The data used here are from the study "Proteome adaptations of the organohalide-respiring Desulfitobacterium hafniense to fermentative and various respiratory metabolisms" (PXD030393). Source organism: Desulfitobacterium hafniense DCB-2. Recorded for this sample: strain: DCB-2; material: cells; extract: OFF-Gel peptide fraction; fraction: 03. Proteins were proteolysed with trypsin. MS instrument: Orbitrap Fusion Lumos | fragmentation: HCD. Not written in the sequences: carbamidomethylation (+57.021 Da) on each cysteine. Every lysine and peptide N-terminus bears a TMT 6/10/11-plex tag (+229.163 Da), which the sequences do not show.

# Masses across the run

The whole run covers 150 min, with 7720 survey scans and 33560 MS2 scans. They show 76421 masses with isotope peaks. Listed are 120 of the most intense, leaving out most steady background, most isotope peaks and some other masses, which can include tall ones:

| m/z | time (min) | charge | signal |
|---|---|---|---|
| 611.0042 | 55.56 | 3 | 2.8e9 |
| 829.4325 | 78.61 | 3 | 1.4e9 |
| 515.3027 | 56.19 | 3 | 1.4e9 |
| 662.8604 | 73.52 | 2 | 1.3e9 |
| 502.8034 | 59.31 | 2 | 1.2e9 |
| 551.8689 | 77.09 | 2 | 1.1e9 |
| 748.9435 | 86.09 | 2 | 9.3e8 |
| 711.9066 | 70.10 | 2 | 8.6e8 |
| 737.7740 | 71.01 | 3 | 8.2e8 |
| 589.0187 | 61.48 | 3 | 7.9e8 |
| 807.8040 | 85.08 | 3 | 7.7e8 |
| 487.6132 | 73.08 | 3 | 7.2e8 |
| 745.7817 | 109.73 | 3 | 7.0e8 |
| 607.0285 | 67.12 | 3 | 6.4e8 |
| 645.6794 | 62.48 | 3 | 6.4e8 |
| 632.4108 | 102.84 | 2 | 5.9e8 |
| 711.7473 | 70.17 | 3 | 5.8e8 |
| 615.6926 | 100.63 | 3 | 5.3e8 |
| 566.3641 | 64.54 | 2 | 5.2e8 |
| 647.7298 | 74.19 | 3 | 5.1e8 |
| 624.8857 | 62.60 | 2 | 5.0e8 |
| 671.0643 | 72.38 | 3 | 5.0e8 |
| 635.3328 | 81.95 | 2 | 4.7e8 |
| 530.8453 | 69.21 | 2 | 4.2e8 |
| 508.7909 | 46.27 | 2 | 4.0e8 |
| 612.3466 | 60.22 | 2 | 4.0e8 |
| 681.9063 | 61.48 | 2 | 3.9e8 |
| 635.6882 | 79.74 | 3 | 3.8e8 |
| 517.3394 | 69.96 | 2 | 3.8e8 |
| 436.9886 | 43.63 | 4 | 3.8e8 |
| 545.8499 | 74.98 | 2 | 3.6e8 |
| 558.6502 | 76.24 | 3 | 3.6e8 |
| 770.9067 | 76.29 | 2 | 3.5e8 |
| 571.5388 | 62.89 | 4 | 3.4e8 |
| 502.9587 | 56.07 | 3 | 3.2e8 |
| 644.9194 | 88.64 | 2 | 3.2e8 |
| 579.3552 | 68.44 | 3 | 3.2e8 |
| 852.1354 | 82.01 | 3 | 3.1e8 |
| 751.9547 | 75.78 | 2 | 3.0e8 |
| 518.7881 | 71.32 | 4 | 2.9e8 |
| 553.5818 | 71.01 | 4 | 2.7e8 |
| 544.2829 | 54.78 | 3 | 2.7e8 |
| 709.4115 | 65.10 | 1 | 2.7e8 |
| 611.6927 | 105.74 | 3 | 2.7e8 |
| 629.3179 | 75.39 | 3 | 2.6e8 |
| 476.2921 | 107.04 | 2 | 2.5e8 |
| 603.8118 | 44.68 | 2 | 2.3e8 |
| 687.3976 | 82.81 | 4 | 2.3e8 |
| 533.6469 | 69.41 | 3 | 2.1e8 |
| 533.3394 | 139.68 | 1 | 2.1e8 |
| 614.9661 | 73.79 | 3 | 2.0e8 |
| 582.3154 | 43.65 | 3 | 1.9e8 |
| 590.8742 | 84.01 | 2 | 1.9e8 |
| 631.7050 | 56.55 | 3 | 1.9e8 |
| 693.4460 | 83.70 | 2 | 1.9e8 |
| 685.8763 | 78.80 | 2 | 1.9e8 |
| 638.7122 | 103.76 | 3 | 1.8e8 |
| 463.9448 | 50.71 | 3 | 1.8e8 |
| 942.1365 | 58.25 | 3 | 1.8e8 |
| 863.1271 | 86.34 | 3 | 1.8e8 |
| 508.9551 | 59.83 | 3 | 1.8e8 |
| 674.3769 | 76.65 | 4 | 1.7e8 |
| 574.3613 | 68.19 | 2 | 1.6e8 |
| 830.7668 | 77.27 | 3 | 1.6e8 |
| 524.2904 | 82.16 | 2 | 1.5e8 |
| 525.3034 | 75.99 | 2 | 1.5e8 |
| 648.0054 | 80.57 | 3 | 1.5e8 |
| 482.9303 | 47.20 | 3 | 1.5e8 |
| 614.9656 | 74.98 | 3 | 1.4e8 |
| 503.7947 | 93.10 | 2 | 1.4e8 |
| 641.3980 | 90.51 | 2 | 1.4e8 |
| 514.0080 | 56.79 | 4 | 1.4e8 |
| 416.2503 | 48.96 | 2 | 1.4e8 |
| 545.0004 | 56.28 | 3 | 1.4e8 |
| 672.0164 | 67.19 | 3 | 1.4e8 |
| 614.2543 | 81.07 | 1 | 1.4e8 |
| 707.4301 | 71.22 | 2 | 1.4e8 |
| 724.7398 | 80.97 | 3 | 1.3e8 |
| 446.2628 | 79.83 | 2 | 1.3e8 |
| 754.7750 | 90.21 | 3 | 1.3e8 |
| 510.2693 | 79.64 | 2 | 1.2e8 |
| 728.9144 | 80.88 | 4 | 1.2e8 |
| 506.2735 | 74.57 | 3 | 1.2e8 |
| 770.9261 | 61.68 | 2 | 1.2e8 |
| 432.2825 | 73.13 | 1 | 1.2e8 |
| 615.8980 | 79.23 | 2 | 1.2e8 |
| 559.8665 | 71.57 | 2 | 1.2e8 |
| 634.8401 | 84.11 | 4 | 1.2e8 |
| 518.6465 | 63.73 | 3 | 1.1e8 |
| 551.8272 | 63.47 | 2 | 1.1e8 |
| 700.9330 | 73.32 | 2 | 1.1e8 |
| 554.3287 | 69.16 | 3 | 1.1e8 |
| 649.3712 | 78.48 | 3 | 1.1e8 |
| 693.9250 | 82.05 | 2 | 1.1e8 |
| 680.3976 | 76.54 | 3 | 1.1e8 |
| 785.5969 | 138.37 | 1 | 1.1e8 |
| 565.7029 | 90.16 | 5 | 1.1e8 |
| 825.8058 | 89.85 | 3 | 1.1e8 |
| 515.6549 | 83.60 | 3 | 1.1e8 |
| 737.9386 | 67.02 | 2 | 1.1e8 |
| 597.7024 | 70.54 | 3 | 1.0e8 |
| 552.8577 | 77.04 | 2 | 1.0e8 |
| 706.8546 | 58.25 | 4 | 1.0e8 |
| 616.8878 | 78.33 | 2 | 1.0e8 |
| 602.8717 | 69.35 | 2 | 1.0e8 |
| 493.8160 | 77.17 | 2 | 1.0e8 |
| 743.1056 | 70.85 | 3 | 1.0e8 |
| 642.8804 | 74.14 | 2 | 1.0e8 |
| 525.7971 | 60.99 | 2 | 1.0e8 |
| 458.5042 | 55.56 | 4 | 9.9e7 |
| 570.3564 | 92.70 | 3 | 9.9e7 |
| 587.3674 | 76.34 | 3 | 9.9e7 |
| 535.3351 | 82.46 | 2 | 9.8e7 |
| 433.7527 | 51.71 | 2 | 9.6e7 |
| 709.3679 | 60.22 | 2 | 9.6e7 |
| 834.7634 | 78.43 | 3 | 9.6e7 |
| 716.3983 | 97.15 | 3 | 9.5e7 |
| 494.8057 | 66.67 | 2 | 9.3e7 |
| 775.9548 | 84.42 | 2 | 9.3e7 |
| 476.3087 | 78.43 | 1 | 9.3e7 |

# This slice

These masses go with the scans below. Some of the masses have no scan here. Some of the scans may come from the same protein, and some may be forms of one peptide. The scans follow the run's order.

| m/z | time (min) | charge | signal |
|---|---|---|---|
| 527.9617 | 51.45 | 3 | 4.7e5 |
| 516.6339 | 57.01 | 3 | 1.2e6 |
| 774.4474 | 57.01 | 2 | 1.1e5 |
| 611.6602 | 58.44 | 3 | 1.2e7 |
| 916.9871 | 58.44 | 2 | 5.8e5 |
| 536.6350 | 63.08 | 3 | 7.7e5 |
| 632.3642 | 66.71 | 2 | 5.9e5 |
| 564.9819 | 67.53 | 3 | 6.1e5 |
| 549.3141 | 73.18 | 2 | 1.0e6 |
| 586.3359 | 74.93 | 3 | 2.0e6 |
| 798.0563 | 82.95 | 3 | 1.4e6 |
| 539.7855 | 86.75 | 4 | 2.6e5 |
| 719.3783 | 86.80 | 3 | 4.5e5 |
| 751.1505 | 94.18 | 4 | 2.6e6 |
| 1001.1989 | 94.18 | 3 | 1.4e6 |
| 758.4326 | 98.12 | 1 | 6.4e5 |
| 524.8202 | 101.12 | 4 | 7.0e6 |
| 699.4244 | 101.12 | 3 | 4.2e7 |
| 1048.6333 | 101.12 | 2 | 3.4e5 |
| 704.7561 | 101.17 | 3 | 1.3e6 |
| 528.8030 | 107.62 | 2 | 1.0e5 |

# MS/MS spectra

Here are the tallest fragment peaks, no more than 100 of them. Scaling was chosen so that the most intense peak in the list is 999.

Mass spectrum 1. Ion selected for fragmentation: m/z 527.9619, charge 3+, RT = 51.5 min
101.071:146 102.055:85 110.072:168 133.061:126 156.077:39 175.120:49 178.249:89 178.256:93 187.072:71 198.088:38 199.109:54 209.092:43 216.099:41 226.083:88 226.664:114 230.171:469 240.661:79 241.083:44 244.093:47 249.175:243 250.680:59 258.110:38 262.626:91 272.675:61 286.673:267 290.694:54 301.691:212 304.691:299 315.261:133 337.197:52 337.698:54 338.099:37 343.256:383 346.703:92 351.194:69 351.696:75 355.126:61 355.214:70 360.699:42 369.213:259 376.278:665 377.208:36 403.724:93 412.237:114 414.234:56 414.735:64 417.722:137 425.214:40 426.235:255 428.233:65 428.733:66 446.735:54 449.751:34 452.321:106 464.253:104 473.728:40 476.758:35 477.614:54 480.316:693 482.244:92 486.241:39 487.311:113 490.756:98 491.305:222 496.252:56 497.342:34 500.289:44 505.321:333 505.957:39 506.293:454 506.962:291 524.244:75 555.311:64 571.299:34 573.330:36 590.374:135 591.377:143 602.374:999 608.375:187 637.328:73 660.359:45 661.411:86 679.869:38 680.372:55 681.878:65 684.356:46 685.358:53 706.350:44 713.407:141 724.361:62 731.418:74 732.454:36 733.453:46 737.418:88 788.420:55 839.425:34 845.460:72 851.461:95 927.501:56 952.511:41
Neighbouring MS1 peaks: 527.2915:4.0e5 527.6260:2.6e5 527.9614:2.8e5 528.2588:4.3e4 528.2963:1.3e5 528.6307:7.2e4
Likeliest peptide: IHQENEPEK
Assignment confidence: firm, 99%
Could also be: none found
Matched peaks: 376.28 is y1, 505.32 is y2, 602.37 is y3, 301.69 is y3++, 731.42 is y4, 845.46 is y5, 343.26 is b1, 480.32 is b2, 240.66 is b2++, 608.38 is b3, 304.69 is b3++, 737.42 is b4, 369.21 is b4++, 851.46 is b5, 426.24 is b5++, 490.76 is b6++, 487.31 is y2-H2O, 713.41 is y4-H2O, 360.70 is b4-NH3++, 417.72 is b5-NH3++, 482.24 is b6-NH3++, 315.26 is a1, 452.32 is a2, 216.10 is internal EN-CO, 226.08 is internal EN-H2O, 244.09 is internal EN, 258.11 is internal QE, 101.07 is imm(Q), 102.06 is imm(E), 110.07 is imm(H), 230.17 is tag ion

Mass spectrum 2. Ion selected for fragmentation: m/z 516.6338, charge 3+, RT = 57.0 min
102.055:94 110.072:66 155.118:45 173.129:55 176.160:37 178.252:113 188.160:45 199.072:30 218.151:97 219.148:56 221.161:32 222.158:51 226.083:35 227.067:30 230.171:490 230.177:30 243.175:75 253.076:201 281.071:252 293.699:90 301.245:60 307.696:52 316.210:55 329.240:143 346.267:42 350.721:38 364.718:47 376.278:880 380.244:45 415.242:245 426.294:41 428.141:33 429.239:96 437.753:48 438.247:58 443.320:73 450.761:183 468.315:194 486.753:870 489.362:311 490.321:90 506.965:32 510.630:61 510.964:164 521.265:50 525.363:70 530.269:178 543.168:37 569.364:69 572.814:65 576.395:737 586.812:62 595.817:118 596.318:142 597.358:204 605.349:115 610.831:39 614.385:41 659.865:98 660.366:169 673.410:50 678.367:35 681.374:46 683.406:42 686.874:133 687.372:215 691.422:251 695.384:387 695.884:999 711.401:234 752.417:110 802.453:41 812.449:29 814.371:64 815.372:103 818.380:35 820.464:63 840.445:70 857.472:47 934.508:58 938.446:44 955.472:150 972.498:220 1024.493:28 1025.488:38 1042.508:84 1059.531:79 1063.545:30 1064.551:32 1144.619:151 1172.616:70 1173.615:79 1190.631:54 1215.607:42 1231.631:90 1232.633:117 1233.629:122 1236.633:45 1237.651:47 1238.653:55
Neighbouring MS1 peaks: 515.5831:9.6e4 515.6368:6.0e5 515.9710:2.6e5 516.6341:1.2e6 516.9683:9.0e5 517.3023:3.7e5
Likeliest peptide: VRENEDSLK
Assignment confidence: firm, 99%
Could also be: none found
Matched peaks: 376.28 is y1, 489.36 is y2, 576.40 is y3, 691.42 is y4, 820.46 is y5, 934.51 is y6, 1063.55 is y7, 329.24 is b1, 243.18 is b2++, 614.39 is b3, 307.70 is b3++, 364.72 is b4++, 857.47 is b5, 429.24 is b5++, 972.50 is b6, 486.75 is b6++, 1059.53 is b7, 530.27 is b7++, 1172.62 is b8, 586.81 is b8++, 673.41 is y4-H2O, 802.45 is y5-H2O, 468.32 is b2-NH3, 597.36 is b3-NH3, 711.40 is b4-NH3, 840.45 is b5-NH3, 955.47 is b6-NH3, 1042.51 is b7-NH3, 521.27 is b7-H2O++, 301.25 is a1, 1144.62 is a8, 510.63 is prec-H2O+++, 102.06 is imm(E), 230.17 is tag ion, 1064.55 is y7 isotope, 1173.62 is b8 isotope

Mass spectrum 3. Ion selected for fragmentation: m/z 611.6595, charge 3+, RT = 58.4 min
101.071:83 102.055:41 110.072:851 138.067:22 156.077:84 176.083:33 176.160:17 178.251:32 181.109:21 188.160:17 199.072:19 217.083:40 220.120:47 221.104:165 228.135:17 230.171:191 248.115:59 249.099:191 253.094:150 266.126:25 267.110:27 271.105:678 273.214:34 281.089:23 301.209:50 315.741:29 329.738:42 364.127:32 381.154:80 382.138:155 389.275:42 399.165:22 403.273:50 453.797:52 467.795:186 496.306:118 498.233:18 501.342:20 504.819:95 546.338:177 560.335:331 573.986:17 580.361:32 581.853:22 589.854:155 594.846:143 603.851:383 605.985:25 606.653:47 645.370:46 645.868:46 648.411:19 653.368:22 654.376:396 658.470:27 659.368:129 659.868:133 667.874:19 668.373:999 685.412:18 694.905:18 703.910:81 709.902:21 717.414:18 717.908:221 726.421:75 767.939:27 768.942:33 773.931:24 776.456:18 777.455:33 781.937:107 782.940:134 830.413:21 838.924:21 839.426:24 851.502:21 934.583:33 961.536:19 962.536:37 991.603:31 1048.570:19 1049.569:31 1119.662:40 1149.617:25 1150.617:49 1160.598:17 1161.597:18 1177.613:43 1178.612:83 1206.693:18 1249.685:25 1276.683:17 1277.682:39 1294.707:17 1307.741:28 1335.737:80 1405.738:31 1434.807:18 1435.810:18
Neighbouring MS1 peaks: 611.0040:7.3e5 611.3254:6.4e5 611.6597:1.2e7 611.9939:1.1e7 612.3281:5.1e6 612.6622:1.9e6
Likeliest peptide: AKFEGQSEVQHD
Assignment confidence: firm, 99%
Could also be: none found
Matched peaks: 271.11 is y2, 399.17 is y3, 498.23 is y4, 301.21 is b1, 658.47 is b2, 329.74 is b2++, 403.27 is b3++, 934.58 is b4, 467.80 is b4++, 991.60 is b5, 496.31 is b5++, 1119.66 is b6, 560.34 is b6++, 1206.69 is b7, 603.85 is b7++, 1335.74 is b8, 668.37 is b8++, 1434.81 is b9, 717.91 is b9++, 781.94 is b10++, 253.09 is y2-H2O, 381.15 is y3-H2O, 382.14 is y3-NH3, 594.85 is b7-H2O++, 659.37 is b8-H2O++, 273.21 is a1, 1307.74 is a8, 605.99 is prec-NH3+++, 199.07 is internal SE-H2O, 217.08 is internal SE, 228.14 is internal VQ, 266.13 is internal QH, 101.07 is imm(Q), 102.06 is imm(E), 110.07 is imm(H), 230.17 is tag ion, 659.87 is b8-H2O++ isotope, 1435.81 is b9 isotope

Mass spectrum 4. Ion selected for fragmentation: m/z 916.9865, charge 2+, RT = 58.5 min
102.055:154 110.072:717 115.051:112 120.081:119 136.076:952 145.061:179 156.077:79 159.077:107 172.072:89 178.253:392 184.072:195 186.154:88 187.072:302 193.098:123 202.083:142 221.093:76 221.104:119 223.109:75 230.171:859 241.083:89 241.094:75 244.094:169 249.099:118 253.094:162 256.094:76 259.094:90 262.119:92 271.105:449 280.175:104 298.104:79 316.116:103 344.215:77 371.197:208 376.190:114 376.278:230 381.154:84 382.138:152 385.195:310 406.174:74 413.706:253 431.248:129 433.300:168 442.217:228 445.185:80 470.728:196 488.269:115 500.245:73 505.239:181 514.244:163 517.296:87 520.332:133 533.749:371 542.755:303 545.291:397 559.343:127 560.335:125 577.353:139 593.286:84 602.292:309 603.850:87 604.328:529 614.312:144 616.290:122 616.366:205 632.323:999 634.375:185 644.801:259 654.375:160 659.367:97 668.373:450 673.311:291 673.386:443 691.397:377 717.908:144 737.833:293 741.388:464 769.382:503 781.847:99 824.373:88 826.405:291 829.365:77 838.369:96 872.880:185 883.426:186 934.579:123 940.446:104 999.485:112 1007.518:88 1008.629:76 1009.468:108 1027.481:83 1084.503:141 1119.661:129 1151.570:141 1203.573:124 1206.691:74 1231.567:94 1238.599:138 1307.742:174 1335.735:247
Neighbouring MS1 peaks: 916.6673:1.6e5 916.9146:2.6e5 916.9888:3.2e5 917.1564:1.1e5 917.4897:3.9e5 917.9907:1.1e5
Same neutral mass as scan 3, at another charge and at about the same time. Shared peaks include that scan's b6, b6++, b7, b7++, b8, b8++, b9++ and y2.
Likeliest peptide: AKFEGQSEVQHD
Assignment confidence: firm, 98%
Could also be: none found
Matched peaks: 271.11 is y2, 934.58 is b4, 1119.66 is b6, 560.34 is b6++, 1206.69 is b7, 603.85 is b7++, 1335.74 is b8, 668.37 is b8++, 717.91 is b9++, 253.09 is y2-H2O, 381.15 is y3-H2O, 382.14 is y3-NH3, 659.37 is b8-H2O++, 1307.74 is a8, 102.06 is imm(E), 110.07 is imm(H), 120.08 is imm(F), 230.17 is tag ion

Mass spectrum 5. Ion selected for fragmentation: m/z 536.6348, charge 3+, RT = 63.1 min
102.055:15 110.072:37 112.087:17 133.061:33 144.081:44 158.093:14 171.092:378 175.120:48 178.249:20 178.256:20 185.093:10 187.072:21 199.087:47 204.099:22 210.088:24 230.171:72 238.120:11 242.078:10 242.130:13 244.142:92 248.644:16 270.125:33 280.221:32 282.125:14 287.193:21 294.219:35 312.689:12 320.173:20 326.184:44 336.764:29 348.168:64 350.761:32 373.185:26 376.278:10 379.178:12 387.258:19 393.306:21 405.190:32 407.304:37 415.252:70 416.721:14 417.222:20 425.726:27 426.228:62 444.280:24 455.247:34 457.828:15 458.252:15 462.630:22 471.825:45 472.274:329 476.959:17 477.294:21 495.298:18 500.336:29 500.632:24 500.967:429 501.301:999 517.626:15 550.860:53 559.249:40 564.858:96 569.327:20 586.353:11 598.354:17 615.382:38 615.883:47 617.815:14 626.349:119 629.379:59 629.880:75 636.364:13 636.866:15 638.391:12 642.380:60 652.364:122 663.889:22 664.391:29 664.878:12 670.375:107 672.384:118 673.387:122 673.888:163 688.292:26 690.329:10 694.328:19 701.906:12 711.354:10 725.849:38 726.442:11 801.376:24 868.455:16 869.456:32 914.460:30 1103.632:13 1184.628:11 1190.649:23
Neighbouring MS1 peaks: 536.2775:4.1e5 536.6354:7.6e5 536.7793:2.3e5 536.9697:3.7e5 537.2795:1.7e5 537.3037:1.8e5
Likeliest peptide: unknown

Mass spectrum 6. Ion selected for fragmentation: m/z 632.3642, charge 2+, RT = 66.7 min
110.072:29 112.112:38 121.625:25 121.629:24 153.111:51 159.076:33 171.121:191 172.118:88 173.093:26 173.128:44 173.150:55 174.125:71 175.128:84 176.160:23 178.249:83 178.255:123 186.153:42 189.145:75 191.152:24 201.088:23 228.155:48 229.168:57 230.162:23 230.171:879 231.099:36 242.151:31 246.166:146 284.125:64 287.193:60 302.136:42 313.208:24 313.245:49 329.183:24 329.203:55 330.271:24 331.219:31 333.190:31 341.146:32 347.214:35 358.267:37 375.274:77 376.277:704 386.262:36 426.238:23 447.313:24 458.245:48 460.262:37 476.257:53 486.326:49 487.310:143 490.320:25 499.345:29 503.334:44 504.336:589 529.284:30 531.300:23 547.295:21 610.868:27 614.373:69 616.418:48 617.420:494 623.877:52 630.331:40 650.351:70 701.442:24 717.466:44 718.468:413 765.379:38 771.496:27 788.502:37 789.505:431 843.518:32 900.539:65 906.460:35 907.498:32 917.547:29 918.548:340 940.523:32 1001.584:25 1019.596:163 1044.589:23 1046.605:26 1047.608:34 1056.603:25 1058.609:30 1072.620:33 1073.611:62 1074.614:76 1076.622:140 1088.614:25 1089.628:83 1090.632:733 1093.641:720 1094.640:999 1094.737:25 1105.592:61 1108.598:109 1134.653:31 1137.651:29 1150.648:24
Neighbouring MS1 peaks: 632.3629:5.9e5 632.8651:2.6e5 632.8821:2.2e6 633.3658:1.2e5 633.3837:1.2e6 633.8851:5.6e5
Likeliest peptide: GVLDCNK
Assignment confidence: good, 90%
Could also be: none found
Matched peaks: 376.28 is y1, 490.32 is y2, 650.35 is y3, 765.38 is y4, 287.19 is b1, 386.26 is b2, 499.35 is b3, 614.37 is b4, 358.27 is a2, 230.17 is tag ion

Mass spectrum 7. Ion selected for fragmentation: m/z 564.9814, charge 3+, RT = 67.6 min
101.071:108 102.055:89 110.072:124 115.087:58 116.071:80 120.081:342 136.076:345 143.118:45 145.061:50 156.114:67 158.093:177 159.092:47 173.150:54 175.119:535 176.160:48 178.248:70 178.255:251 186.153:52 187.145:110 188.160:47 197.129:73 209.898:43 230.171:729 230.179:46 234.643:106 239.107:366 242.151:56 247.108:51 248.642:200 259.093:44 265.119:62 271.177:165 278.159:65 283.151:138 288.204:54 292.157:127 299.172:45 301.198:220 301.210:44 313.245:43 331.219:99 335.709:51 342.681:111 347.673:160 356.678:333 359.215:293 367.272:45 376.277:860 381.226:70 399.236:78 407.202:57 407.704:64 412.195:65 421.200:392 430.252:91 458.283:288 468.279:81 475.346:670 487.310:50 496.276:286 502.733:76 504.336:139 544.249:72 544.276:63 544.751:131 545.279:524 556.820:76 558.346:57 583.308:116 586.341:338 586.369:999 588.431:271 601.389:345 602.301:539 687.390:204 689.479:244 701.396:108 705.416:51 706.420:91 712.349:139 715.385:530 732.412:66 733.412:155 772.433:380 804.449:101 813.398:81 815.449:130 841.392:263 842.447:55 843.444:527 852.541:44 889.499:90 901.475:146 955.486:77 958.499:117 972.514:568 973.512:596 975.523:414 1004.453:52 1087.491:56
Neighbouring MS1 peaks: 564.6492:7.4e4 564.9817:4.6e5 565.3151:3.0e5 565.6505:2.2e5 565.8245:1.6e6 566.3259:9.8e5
Likeliest peptide: EHSEEYTLVK
Assignment confidence: firm, 99%
Could also be: none found
Matched peaks: 376.28 is y1, 475.35 is y2, 588.43 is y3, 689.48 is y4, 852.54 is y5, 359.22 is b1, 496.28 is b2, 248.64 is b2++, 583.31 is b3, 292.16 is b3++, 712.35 is b4, 356.68 is b4++, 841.39 is b5, 421.20 is b5++, 1004.45 is b6, 502.73 is b6++, 283.15 is b3-H2O++, 347.67 is b4-H2O++, 412.20 is b5-H2O++, 1087.49 is b7-H2O, 544.25 is b7-H2O++, 331.22 is a1, 468.28 is a2, 813.40 is a5, 102.06 is imm(E), 110.07 is imm(H), 136.08 is imm(Y), 230.17 is tag ion
Apparently also in the isolation window: EADGLQLR (2+, m/z 565.82): 175.12 is y1, 288.20 is y2, 430.25 is b2, 545.28 is b3, 586.37 is y5, 602.30 is b4, 701.40 is y6, 715.39 is b5, 772.43 is y7, 843.44 is b6

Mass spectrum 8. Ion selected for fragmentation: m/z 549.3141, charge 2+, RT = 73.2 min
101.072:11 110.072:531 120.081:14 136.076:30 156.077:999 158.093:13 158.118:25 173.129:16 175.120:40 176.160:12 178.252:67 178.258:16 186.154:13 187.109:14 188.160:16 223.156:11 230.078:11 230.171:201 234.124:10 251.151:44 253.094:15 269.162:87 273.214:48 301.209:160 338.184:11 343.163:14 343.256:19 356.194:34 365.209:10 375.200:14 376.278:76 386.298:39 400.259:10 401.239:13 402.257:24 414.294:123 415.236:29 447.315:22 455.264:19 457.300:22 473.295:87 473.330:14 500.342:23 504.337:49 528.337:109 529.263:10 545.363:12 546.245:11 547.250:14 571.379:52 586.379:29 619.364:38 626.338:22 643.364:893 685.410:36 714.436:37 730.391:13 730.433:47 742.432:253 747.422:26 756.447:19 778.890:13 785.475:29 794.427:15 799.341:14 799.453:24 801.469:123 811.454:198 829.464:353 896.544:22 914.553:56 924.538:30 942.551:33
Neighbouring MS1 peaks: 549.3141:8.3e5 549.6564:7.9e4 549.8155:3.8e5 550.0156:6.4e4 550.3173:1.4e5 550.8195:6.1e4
Likeliest peptide: ALNDVSLH
Assignment confidence: firm, 99%
Could also be: none found
Matched peaks: 156.08 is y1, 269.16 is y2, 356.19 is y3, 455.26 is y4, 301.21 is b1, 414.29 is b2, 528.34 is b3, 643.36 is b4, 742.43 is b5, 829.46 is b6, 942.55 is b7, 251.15 is y2-H2O, 338.18 is y3-H2O, 626.34 is b4-NH3, 811.45 is b6-H2O, 924.54 is b7-H2O, 273.21 is a1, 386.30 is a2, 500.34 is a3, 714.44 is a5, 801.47 is a6, 914.55 is a7, 187.11 is internal VS, 230.08 is internal ND, 343.16 is internal LND, 110.07 is imm(H), 230.17 is tag ion

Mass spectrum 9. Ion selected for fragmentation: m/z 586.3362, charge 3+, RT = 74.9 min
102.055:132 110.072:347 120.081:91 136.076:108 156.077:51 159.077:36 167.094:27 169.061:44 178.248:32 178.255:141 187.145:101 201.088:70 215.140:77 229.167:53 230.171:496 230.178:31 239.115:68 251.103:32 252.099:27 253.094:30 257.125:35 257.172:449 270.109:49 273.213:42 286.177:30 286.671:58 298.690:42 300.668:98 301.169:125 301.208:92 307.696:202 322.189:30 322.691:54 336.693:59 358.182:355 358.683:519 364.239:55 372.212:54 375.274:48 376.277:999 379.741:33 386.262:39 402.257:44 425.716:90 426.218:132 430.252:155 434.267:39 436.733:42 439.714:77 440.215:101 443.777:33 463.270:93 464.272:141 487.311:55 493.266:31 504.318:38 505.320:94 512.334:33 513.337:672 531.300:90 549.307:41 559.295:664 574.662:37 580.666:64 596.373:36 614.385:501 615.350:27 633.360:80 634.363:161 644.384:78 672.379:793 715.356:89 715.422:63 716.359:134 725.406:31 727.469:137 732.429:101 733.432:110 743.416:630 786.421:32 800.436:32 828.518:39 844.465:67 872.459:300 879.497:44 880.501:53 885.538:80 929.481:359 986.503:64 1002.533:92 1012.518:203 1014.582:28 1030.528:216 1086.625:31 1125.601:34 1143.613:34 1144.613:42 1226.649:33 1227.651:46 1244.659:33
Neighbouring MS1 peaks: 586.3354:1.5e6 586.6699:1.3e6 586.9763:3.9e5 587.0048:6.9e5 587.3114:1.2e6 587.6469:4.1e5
Likeliest peptide: AEELAEGTLTHK
Assignment confidence: firm, 99%
Could also be: none found
Matched peaks: 376.28 is y1, 513.34 is y2, 257.17 is y2++, 614.39 is y3, 307.70 is y3++, 727.47 is y4, 364.24 is y4++, 828.52 is y5, 885.54 is y6, 1014.58 is y7, 301.21 is b1, 430.25 is b2, 559.30 is b3, 672.38 is b4, 743.42 is b5, 872.46 is b6, 929.48 is b7, 1030.53 is b8, 1143.61 is b9, 1244.66 is b10, 596.37 is y3-H2O, 298.69 is y3-H2O++, 434.27 is y6-H2O++, 725.41 is b5-H2O, 1012.52 is b8-H2O, 1125.60 is b9-H2O, 1226.65 is b10-H2O, 273.21 is a1, 402.26 is a2, 531.30 is a3, 644.38 is a4, 715.42 is a5, 844.47 is a6, 1002.53 is a8, 580.67 is prec-NH3+++, 159.08 is internal GT, 187.15 is internal TL-CO, 201.09 is internal AE, 215.14 is internal TL, 239.12 is internal TH, 102.06 is imm(E), 110.07 is imm(H), 230.17 is tag ion, 1144.61 is b9 isotope, 1227.65 is b10-H2O isotope

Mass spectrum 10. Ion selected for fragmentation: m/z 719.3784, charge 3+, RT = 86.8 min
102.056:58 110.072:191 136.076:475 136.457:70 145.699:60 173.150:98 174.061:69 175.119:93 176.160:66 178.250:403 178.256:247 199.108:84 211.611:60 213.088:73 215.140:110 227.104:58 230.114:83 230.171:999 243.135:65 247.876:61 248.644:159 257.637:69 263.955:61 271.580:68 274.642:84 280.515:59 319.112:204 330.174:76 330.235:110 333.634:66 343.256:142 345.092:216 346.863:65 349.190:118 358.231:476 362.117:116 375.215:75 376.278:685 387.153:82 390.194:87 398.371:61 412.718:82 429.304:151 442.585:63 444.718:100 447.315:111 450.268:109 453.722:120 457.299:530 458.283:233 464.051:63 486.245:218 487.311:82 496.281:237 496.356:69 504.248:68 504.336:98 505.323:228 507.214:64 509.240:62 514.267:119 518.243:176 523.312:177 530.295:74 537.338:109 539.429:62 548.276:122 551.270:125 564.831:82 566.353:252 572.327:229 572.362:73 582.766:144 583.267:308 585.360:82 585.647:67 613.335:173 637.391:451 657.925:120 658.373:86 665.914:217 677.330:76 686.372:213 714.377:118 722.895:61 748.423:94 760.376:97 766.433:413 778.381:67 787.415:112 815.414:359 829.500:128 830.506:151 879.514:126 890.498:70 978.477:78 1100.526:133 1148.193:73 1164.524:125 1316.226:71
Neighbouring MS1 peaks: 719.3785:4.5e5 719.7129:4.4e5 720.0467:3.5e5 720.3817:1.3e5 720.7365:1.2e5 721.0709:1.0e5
Likeliest peptide: M(+15.99)HYTQEEILEAW(+3.99)K
Assignment confidence: good, 85%
Could also be: another sequence or form (speculative, 15%)
Matched peaks: 376.28 is y1, 566.35 is y2, 637.39 is y3, 766.43 is y4, 879.51 is y5, 514.27 is b2, 257.64 is b2++, 677.33 is b3, 778.38 is b4, 453.72 is b5++, 518.24 is b6++, 1164.52 is b7, 582.77 is b7++, 760.38 is b10++, 748.42 is y4-H2O, 450.27 is b2-CH4SO, 613.34 is b3-CH4SO, 714.38 is b4-CH4SO, 444.72 is b5-H2O++, 509.24 is b6-H2O++, 1100.53 is b7-CH4SO, 387.15 is internal QEE, 504.25 is internal LEAW(+3.99), 102.06 is imm(E), 110.07 is imm(H), 136.08 is imm(Y), 230.17 is tag ion

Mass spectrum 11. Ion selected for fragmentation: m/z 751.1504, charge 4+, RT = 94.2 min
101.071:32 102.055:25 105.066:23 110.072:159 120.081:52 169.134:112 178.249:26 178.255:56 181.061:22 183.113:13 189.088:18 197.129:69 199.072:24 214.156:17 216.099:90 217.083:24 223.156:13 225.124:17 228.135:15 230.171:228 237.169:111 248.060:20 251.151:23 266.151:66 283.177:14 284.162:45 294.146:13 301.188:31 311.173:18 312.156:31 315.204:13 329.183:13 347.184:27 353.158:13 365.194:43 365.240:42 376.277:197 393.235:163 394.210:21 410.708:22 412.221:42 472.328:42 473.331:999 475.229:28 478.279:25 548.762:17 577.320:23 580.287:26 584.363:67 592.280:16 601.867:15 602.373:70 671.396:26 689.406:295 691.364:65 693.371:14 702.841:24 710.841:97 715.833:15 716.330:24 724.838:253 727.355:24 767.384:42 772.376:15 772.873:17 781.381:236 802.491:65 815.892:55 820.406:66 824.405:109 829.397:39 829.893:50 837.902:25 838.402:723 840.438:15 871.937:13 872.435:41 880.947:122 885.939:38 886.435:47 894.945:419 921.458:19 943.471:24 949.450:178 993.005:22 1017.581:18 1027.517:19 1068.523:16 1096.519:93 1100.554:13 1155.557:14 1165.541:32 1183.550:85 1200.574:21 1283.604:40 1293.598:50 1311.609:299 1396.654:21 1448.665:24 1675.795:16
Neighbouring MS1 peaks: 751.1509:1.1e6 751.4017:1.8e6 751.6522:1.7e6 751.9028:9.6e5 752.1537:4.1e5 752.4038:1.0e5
Likeliest peptide: YPSNEEFSQHLNIPVSQLSEPK
Assignment confidence: firm, 99%
Could also be: none found
Matched peaks: 376.28 is y1, 473.33 is y2, 237.17 is y2++, 602.37 is y3, 689.41 is y4, 802.49 is y5, 1017.58 is y7, 393.24 is b1, 577.32 is b3, 691.36 is b4, 820.41 is b5, 949.45 is b6, 1096.52 is b7, 1183.55 is b8, 1311.61 is b9, 1448.67 is b10, 724.84 is b10++, 781.38 is b11++, 1675.80 is b12, 838.40 is b12++, 894.95 is b13++, 943.47 is b14++, 993.01 is b15++, 1100.55 is b17++, 584.36 is y3-H2O, 671.40 is y4-H2O, 1165.54 is b8-H2O, 1293.60 is b9-H2O, 715.83 is b10-H2O++, 716.33 is b10-NH3++, 772.38 is b11-H2O++, 772.87 is b11-NH3++, 829.40 is b12-H2O++, 829.89 is b12-NH3++, 885.94 is b13-H2O++, 886.44 is b13-NH3++, 1027.52 is b16-H2O++, 365.24 is a1, 921.46 is a6, 1068.52 is a7, 1155.56 is a8, 169.13 is internal PV-CO, 189.09 is internal SE-CO, 197.13 is internal PV, 199.07 is internal SE-H2O, 216.10 is internal SQ, 217.08 is internal SE, 223.16 is internal HL-CO, 228.14 is internal LN, 251.15 is internal HL, 266.15 is internal PVS-H2O, 284.16 is internal PVS, 311.17 is internal SQL-H2O, 329.18 is internal SQL, 353.16 is internal SQH, 365.19 is internal HLN, 412.22 is internal PVSQ, 478.28 is internal HLNI, 101.07 is imm(Q), 102.06 is imm(E), 110.07 is imm(H), 120.08 is imm(F), 230.17 is tag ion

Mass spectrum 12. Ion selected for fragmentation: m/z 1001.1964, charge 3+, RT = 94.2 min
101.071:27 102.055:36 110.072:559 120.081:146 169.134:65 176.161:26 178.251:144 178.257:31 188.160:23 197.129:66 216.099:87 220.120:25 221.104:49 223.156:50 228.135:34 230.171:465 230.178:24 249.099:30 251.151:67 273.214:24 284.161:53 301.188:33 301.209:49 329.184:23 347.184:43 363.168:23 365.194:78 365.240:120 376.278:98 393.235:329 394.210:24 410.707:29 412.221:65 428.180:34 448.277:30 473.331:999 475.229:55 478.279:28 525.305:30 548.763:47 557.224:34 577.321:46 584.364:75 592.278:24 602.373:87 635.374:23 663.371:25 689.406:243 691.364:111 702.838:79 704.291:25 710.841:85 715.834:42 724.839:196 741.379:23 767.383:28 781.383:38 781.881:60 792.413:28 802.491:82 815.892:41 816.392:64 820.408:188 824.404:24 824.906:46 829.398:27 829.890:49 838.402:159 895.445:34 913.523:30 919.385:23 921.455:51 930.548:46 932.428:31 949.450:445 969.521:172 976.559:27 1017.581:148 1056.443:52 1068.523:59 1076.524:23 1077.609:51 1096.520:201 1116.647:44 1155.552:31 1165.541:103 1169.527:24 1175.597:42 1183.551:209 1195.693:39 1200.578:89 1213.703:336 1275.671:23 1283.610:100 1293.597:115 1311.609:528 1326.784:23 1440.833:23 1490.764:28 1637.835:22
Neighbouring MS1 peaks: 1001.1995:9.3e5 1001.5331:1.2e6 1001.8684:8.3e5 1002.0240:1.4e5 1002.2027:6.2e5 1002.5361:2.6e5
Same neutral mass as scan 11, in a different charge state and at about the same time. Recurring here: that scan's b11++, b12++, y1, y2, y3, y4, y5 and y7.
Likeliest peptide: YPSNEEFSQHLNIPVSQLSEPK
Assignment confidence: firm, 99%
Could also be: none found
Matched peaks: 376.28 is y1, 473.33 is y2, 602.37 is y3, 689.41 is y4, 802.49 is y5, 930.55 is y6, 1017.58 is y7, 1116.65 is y8, 1213.70 is y9, 1326.78 is y10, 1440.83 is y11, 393.24 is b1, 577.32 is b3, 691.36 is b4, 820.41 is b5, 949.45 is b6, 1096.52 is b7, 1183.55 is b8, 1311.61 is b9, 724.84 is b10++, 781.38 is b11++, 838.40 is b12++, 584.36 is y3-H2O, 913.52 is y6-NH3, 1195.69 is y9-H2O, 932.43 is b6-NH3, 1165.54 is b8-H2O, 1293.60 is b9-H2O, 715.83 is b10-H2O++, 829.40 is b12-H2O++, 829.89 is b12-NH3++, 365.24 is a1, 663.37 is a4, 792.41 is a5, 921.46 is a6, 1068.52 is a7, 1155.55 is a8, 1283.61 is a9, 169.13 is internal PV-CO, 197.13 is internal PV, 216.10 is internal SQ, 223.16 is internal HL-CO, 228.14 is internal LN, 251.15 is internal HL, 284.16 is internal PVS, 329.18 is internal SQL, 363.17 is internal FSQ, 365.19 is internal HLN, 412.22 is internal PVSQ, 428.18 is internal PSNE, 478.28 is internal HLNI, 525.31 is internal PVSQL, 557.22 is internal PSNEE, 704.29 is internal PSNEEF, 101.07 is imm(Q), 102.06 is imm(E), 110.07 is imm(H), 120.08 is imm(F), 230.17 is tag ion, 781.88 is b11++ isotope

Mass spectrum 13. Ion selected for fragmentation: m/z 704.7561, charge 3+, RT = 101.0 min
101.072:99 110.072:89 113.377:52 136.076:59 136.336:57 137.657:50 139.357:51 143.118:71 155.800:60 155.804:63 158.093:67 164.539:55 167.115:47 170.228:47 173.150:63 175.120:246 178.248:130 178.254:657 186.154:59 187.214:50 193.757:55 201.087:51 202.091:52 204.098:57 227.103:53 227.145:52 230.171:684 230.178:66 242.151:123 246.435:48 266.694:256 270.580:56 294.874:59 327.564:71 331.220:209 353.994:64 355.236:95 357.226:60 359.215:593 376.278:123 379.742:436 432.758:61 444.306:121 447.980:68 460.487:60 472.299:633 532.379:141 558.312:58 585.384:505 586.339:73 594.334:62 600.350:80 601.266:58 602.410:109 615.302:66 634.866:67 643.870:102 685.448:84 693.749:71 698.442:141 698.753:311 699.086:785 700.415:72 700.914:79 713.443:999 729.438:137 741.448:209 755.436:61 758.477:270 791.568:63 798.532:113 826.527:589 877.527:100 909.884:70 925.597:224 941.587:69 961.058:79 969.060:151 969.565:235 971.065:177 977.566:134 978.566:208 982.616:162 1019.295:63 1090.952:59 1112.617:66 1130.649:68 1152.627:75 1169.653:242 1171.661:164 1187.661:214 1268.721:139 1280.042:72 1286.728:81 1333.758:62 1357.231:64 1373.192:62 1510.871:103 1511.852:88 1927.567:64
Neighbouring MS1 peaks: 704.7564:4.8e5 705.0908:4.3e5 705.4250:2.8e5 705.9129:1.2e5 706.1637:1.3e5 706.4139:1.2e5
Likeliest peptide: unidentified

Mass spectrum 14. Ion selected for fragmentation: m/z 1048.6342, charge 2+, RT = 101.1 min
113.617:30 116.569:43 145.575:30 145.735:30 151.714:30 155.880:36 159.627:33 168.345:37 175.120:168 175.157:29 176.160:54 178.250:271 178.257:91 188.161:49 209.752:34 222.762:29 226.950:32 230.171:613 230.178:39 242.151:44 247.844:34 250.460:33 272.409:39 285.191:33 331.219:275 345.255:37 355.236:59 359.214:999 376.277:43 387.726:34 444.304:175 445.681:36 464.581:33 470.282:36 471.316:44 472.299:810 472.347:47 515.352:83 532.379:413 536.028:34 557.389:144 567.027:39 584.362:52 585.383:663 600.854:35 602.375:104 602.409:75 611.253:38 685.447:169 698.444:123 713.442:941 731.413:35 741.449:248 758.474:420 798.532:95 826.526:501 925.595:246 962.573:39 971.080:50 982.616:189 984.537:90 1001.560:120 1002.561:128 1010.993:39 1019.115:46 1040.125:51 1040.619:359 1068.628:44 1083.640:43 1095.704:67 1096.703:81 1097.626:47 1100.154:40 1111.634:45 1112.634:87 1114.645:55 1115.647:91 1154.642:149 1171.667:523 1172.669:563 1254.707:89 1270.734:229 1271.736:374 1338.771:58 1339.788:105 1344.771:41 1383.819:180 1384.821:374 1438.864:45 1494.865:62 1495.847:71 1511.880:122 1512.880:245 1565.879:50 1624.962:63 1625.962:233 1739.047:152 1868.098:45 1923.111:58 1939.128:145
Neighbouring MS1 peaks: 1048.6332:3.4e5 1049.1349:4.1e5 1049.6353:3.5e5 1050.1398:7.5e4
Likeliest peptide: ELLQLVGINEPEKR
Assignment confidence: firm, 99%
Could also be: none found
Matched peaks: 175.12 is y1, 532.38 is y2, 758.47 is y4, 1001.56 is y6, 1114.65 is y7, 1171.67 is y8, 1270.73 is y9, 1383.82 is y10, 1511.88 is y11, 1624.96 is y12, 359.21 is b1, 472.30 is b2, 585.38 is b3, 713.44 is b4, 826.53 is b5, 925.60 is b6, 982.62 is b7, 1095.70 is b8, 515.35 is y2-NH3, 741.45 is y4-NH3, 984.54 is y6-NH3, 1097.63 is y7-NH3, 1154.64 is y8-NH3, 1494.87 is y11-NH3, 331.22 is a1, 444.30 is a2, 557.39 is a3, 685.45 is a4, 798.53 is a5, 1040.13 is prec-NH3++, 242.15 is internal LQ, 355.24 is internal LLQ, 584.36 is internal PEK, 230.17 is tag ion, 1002.56 is y6 isotope, 1096.70 is b8 isotope, 1172.67 is y8 isotope

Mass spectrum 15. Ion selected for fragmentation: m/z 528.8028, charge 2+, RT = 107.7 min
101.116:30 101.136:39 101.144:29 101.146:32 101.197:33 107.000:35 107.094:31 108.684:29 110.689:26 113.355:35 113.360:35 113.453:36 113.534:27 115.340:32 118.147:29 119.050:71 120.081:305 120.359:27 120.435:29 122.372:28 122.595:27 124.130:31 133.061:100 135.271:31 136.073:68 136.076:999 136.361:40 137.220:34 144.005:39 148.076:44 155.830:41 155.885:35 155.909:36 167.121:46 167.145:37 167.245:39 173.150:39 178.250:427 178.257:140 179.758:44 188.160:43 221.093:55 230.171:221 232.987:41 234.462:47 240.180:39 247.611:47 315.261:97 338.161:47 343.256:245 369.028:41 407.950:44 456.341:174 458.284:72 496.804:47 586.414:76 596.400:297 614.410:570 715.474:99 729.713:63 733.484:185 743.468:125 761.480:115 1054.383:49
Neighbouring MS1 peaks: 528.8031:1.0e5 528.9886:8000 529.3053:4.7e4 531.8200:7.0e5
Likeliest peptide: IIASFYGG
Assignment confidence: tentative, 55%
Could also be: another sequence or form (tentative, 45%)
Matched peaks: 133.06 is y2, 343.26 is b1, 456.34 is b2, 614.41 is b4, 761.48 is b5, 596.40 is b4-H2O, 743.47 is b5-H2O, 315.26 is a1, 586.41 is a4, 733.48 is a5, 221.09 is internal YG, 120.08 is imm(F), 136.08 is imm(Y), 230.17 is tag ion

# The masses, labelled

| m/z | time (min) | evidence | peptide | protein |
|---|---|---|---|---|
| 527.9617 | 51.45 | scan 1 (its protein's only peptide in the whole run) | IHQENEPEK | ddl (rests on one peptide) |
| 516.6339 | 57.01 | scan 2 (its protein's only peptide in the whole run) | VRENEDSLK | Adenine DNA glycosylase (B8FVN1) (rests on one peptide) |
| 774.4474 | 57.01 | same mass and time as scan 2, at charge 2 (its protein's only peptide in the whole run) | VRENEDSLK | Adenine DNA glycosylase (B8FVN1) (rests on one peptide) |
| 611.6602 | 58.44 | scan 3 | AKFEGQSEVQHD | Oligopeptide/dipeptide ABC transporter, ATPase subunit (B8FZY0) |
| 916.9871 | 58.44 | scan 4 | AKFEGQSEVQHD | Oligopeptide/dipeptide ABC transporter, ATPase subunit (B8FZY0) |
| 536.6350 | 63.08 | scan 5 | no label | - |
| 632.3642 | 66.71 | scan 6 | GVLDCNK | FAD-dependent pyridine nucleotide-disulphide oxidoreductase (B8FX37) |
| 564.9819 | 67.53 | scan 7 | EHSEEYTLVK | FAD-dependent pyridine nucleotide-disulphide oxidoreductase (B8FX37) |
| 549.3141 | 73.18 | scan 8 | ALNDVSLH | Oligopeptide/dipeptide ABC transporter, ATPase subunit (B8FZY0) |
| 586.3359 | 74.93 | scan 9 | AEELAEGTLTHK | nusB |
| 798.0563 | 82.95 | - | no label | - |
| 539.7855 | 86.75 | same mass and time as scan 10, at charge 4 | M(+15.99)HYTQEEILEAW(+3.99)K | Sigma54 specific transcriptional regulator, Fis family (B8FYI7) |
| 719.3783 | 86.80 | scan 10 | M(+15.99)HYTQEEILEAW(+3.99)K | Sigma54 specific transcriptional regulator, Fis family (B8FYI7) |
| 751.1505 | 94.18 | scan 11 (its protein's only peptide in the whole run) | YPSNEEFSQHLNIPVSQLSEPK | Arsenical resistance operon trans-acting repressor ArsD (B8G133) (rests on one peptide) |
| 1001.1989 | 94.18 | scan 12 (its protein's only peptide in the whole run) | YPSNEEFSQHLNIPVSQLSEPK | Arsenical resistance operon trans-acting repressor ArsD (B8G133) (rests on one peptide) |
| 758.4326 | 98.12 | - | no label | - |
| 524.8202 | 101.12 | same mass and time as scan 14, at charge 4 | ELLQLVGINEPEKR | Oligopeptide/dipeptide ABC transporter, ATPase subunit (B8FZY0) |
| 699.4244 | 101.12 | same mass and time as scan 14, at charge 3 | ELLQLVGINEPEKR | Oligopeptide/dipeptide ABC transporter, ATPase subunit (B8FZY0) |
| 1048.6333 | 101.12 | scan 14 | ELLQLVGINEPEKR | Oligopeptide/dipeptide ABC transporter, ATPase subunit (B8FZY0) |
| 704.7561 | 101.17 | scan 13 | no label | - |
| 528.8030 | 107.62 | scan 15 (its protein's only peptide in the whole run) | IIASFYGG (uncertain) | amj, if the peptide is right (rests on one peptide) |

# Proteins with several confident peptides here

- Scans 3, 4, 8 and 14: 3 peptides of Oligopeptide/dipeptide ABC transporter, ATPase subunit (Dhaf_3018, B8FZY0). These scans cover residues 24-31, 135-148 and 324-335 of its 335 residues.
- Scans 6 and 7: 2 peptides of FAD-dependent pyridine nucleotide-disulphide oxidoreductase (Dhaf_0860, B8FX37). These scans cover residues 179-185 and 348-357 of its 403 residues.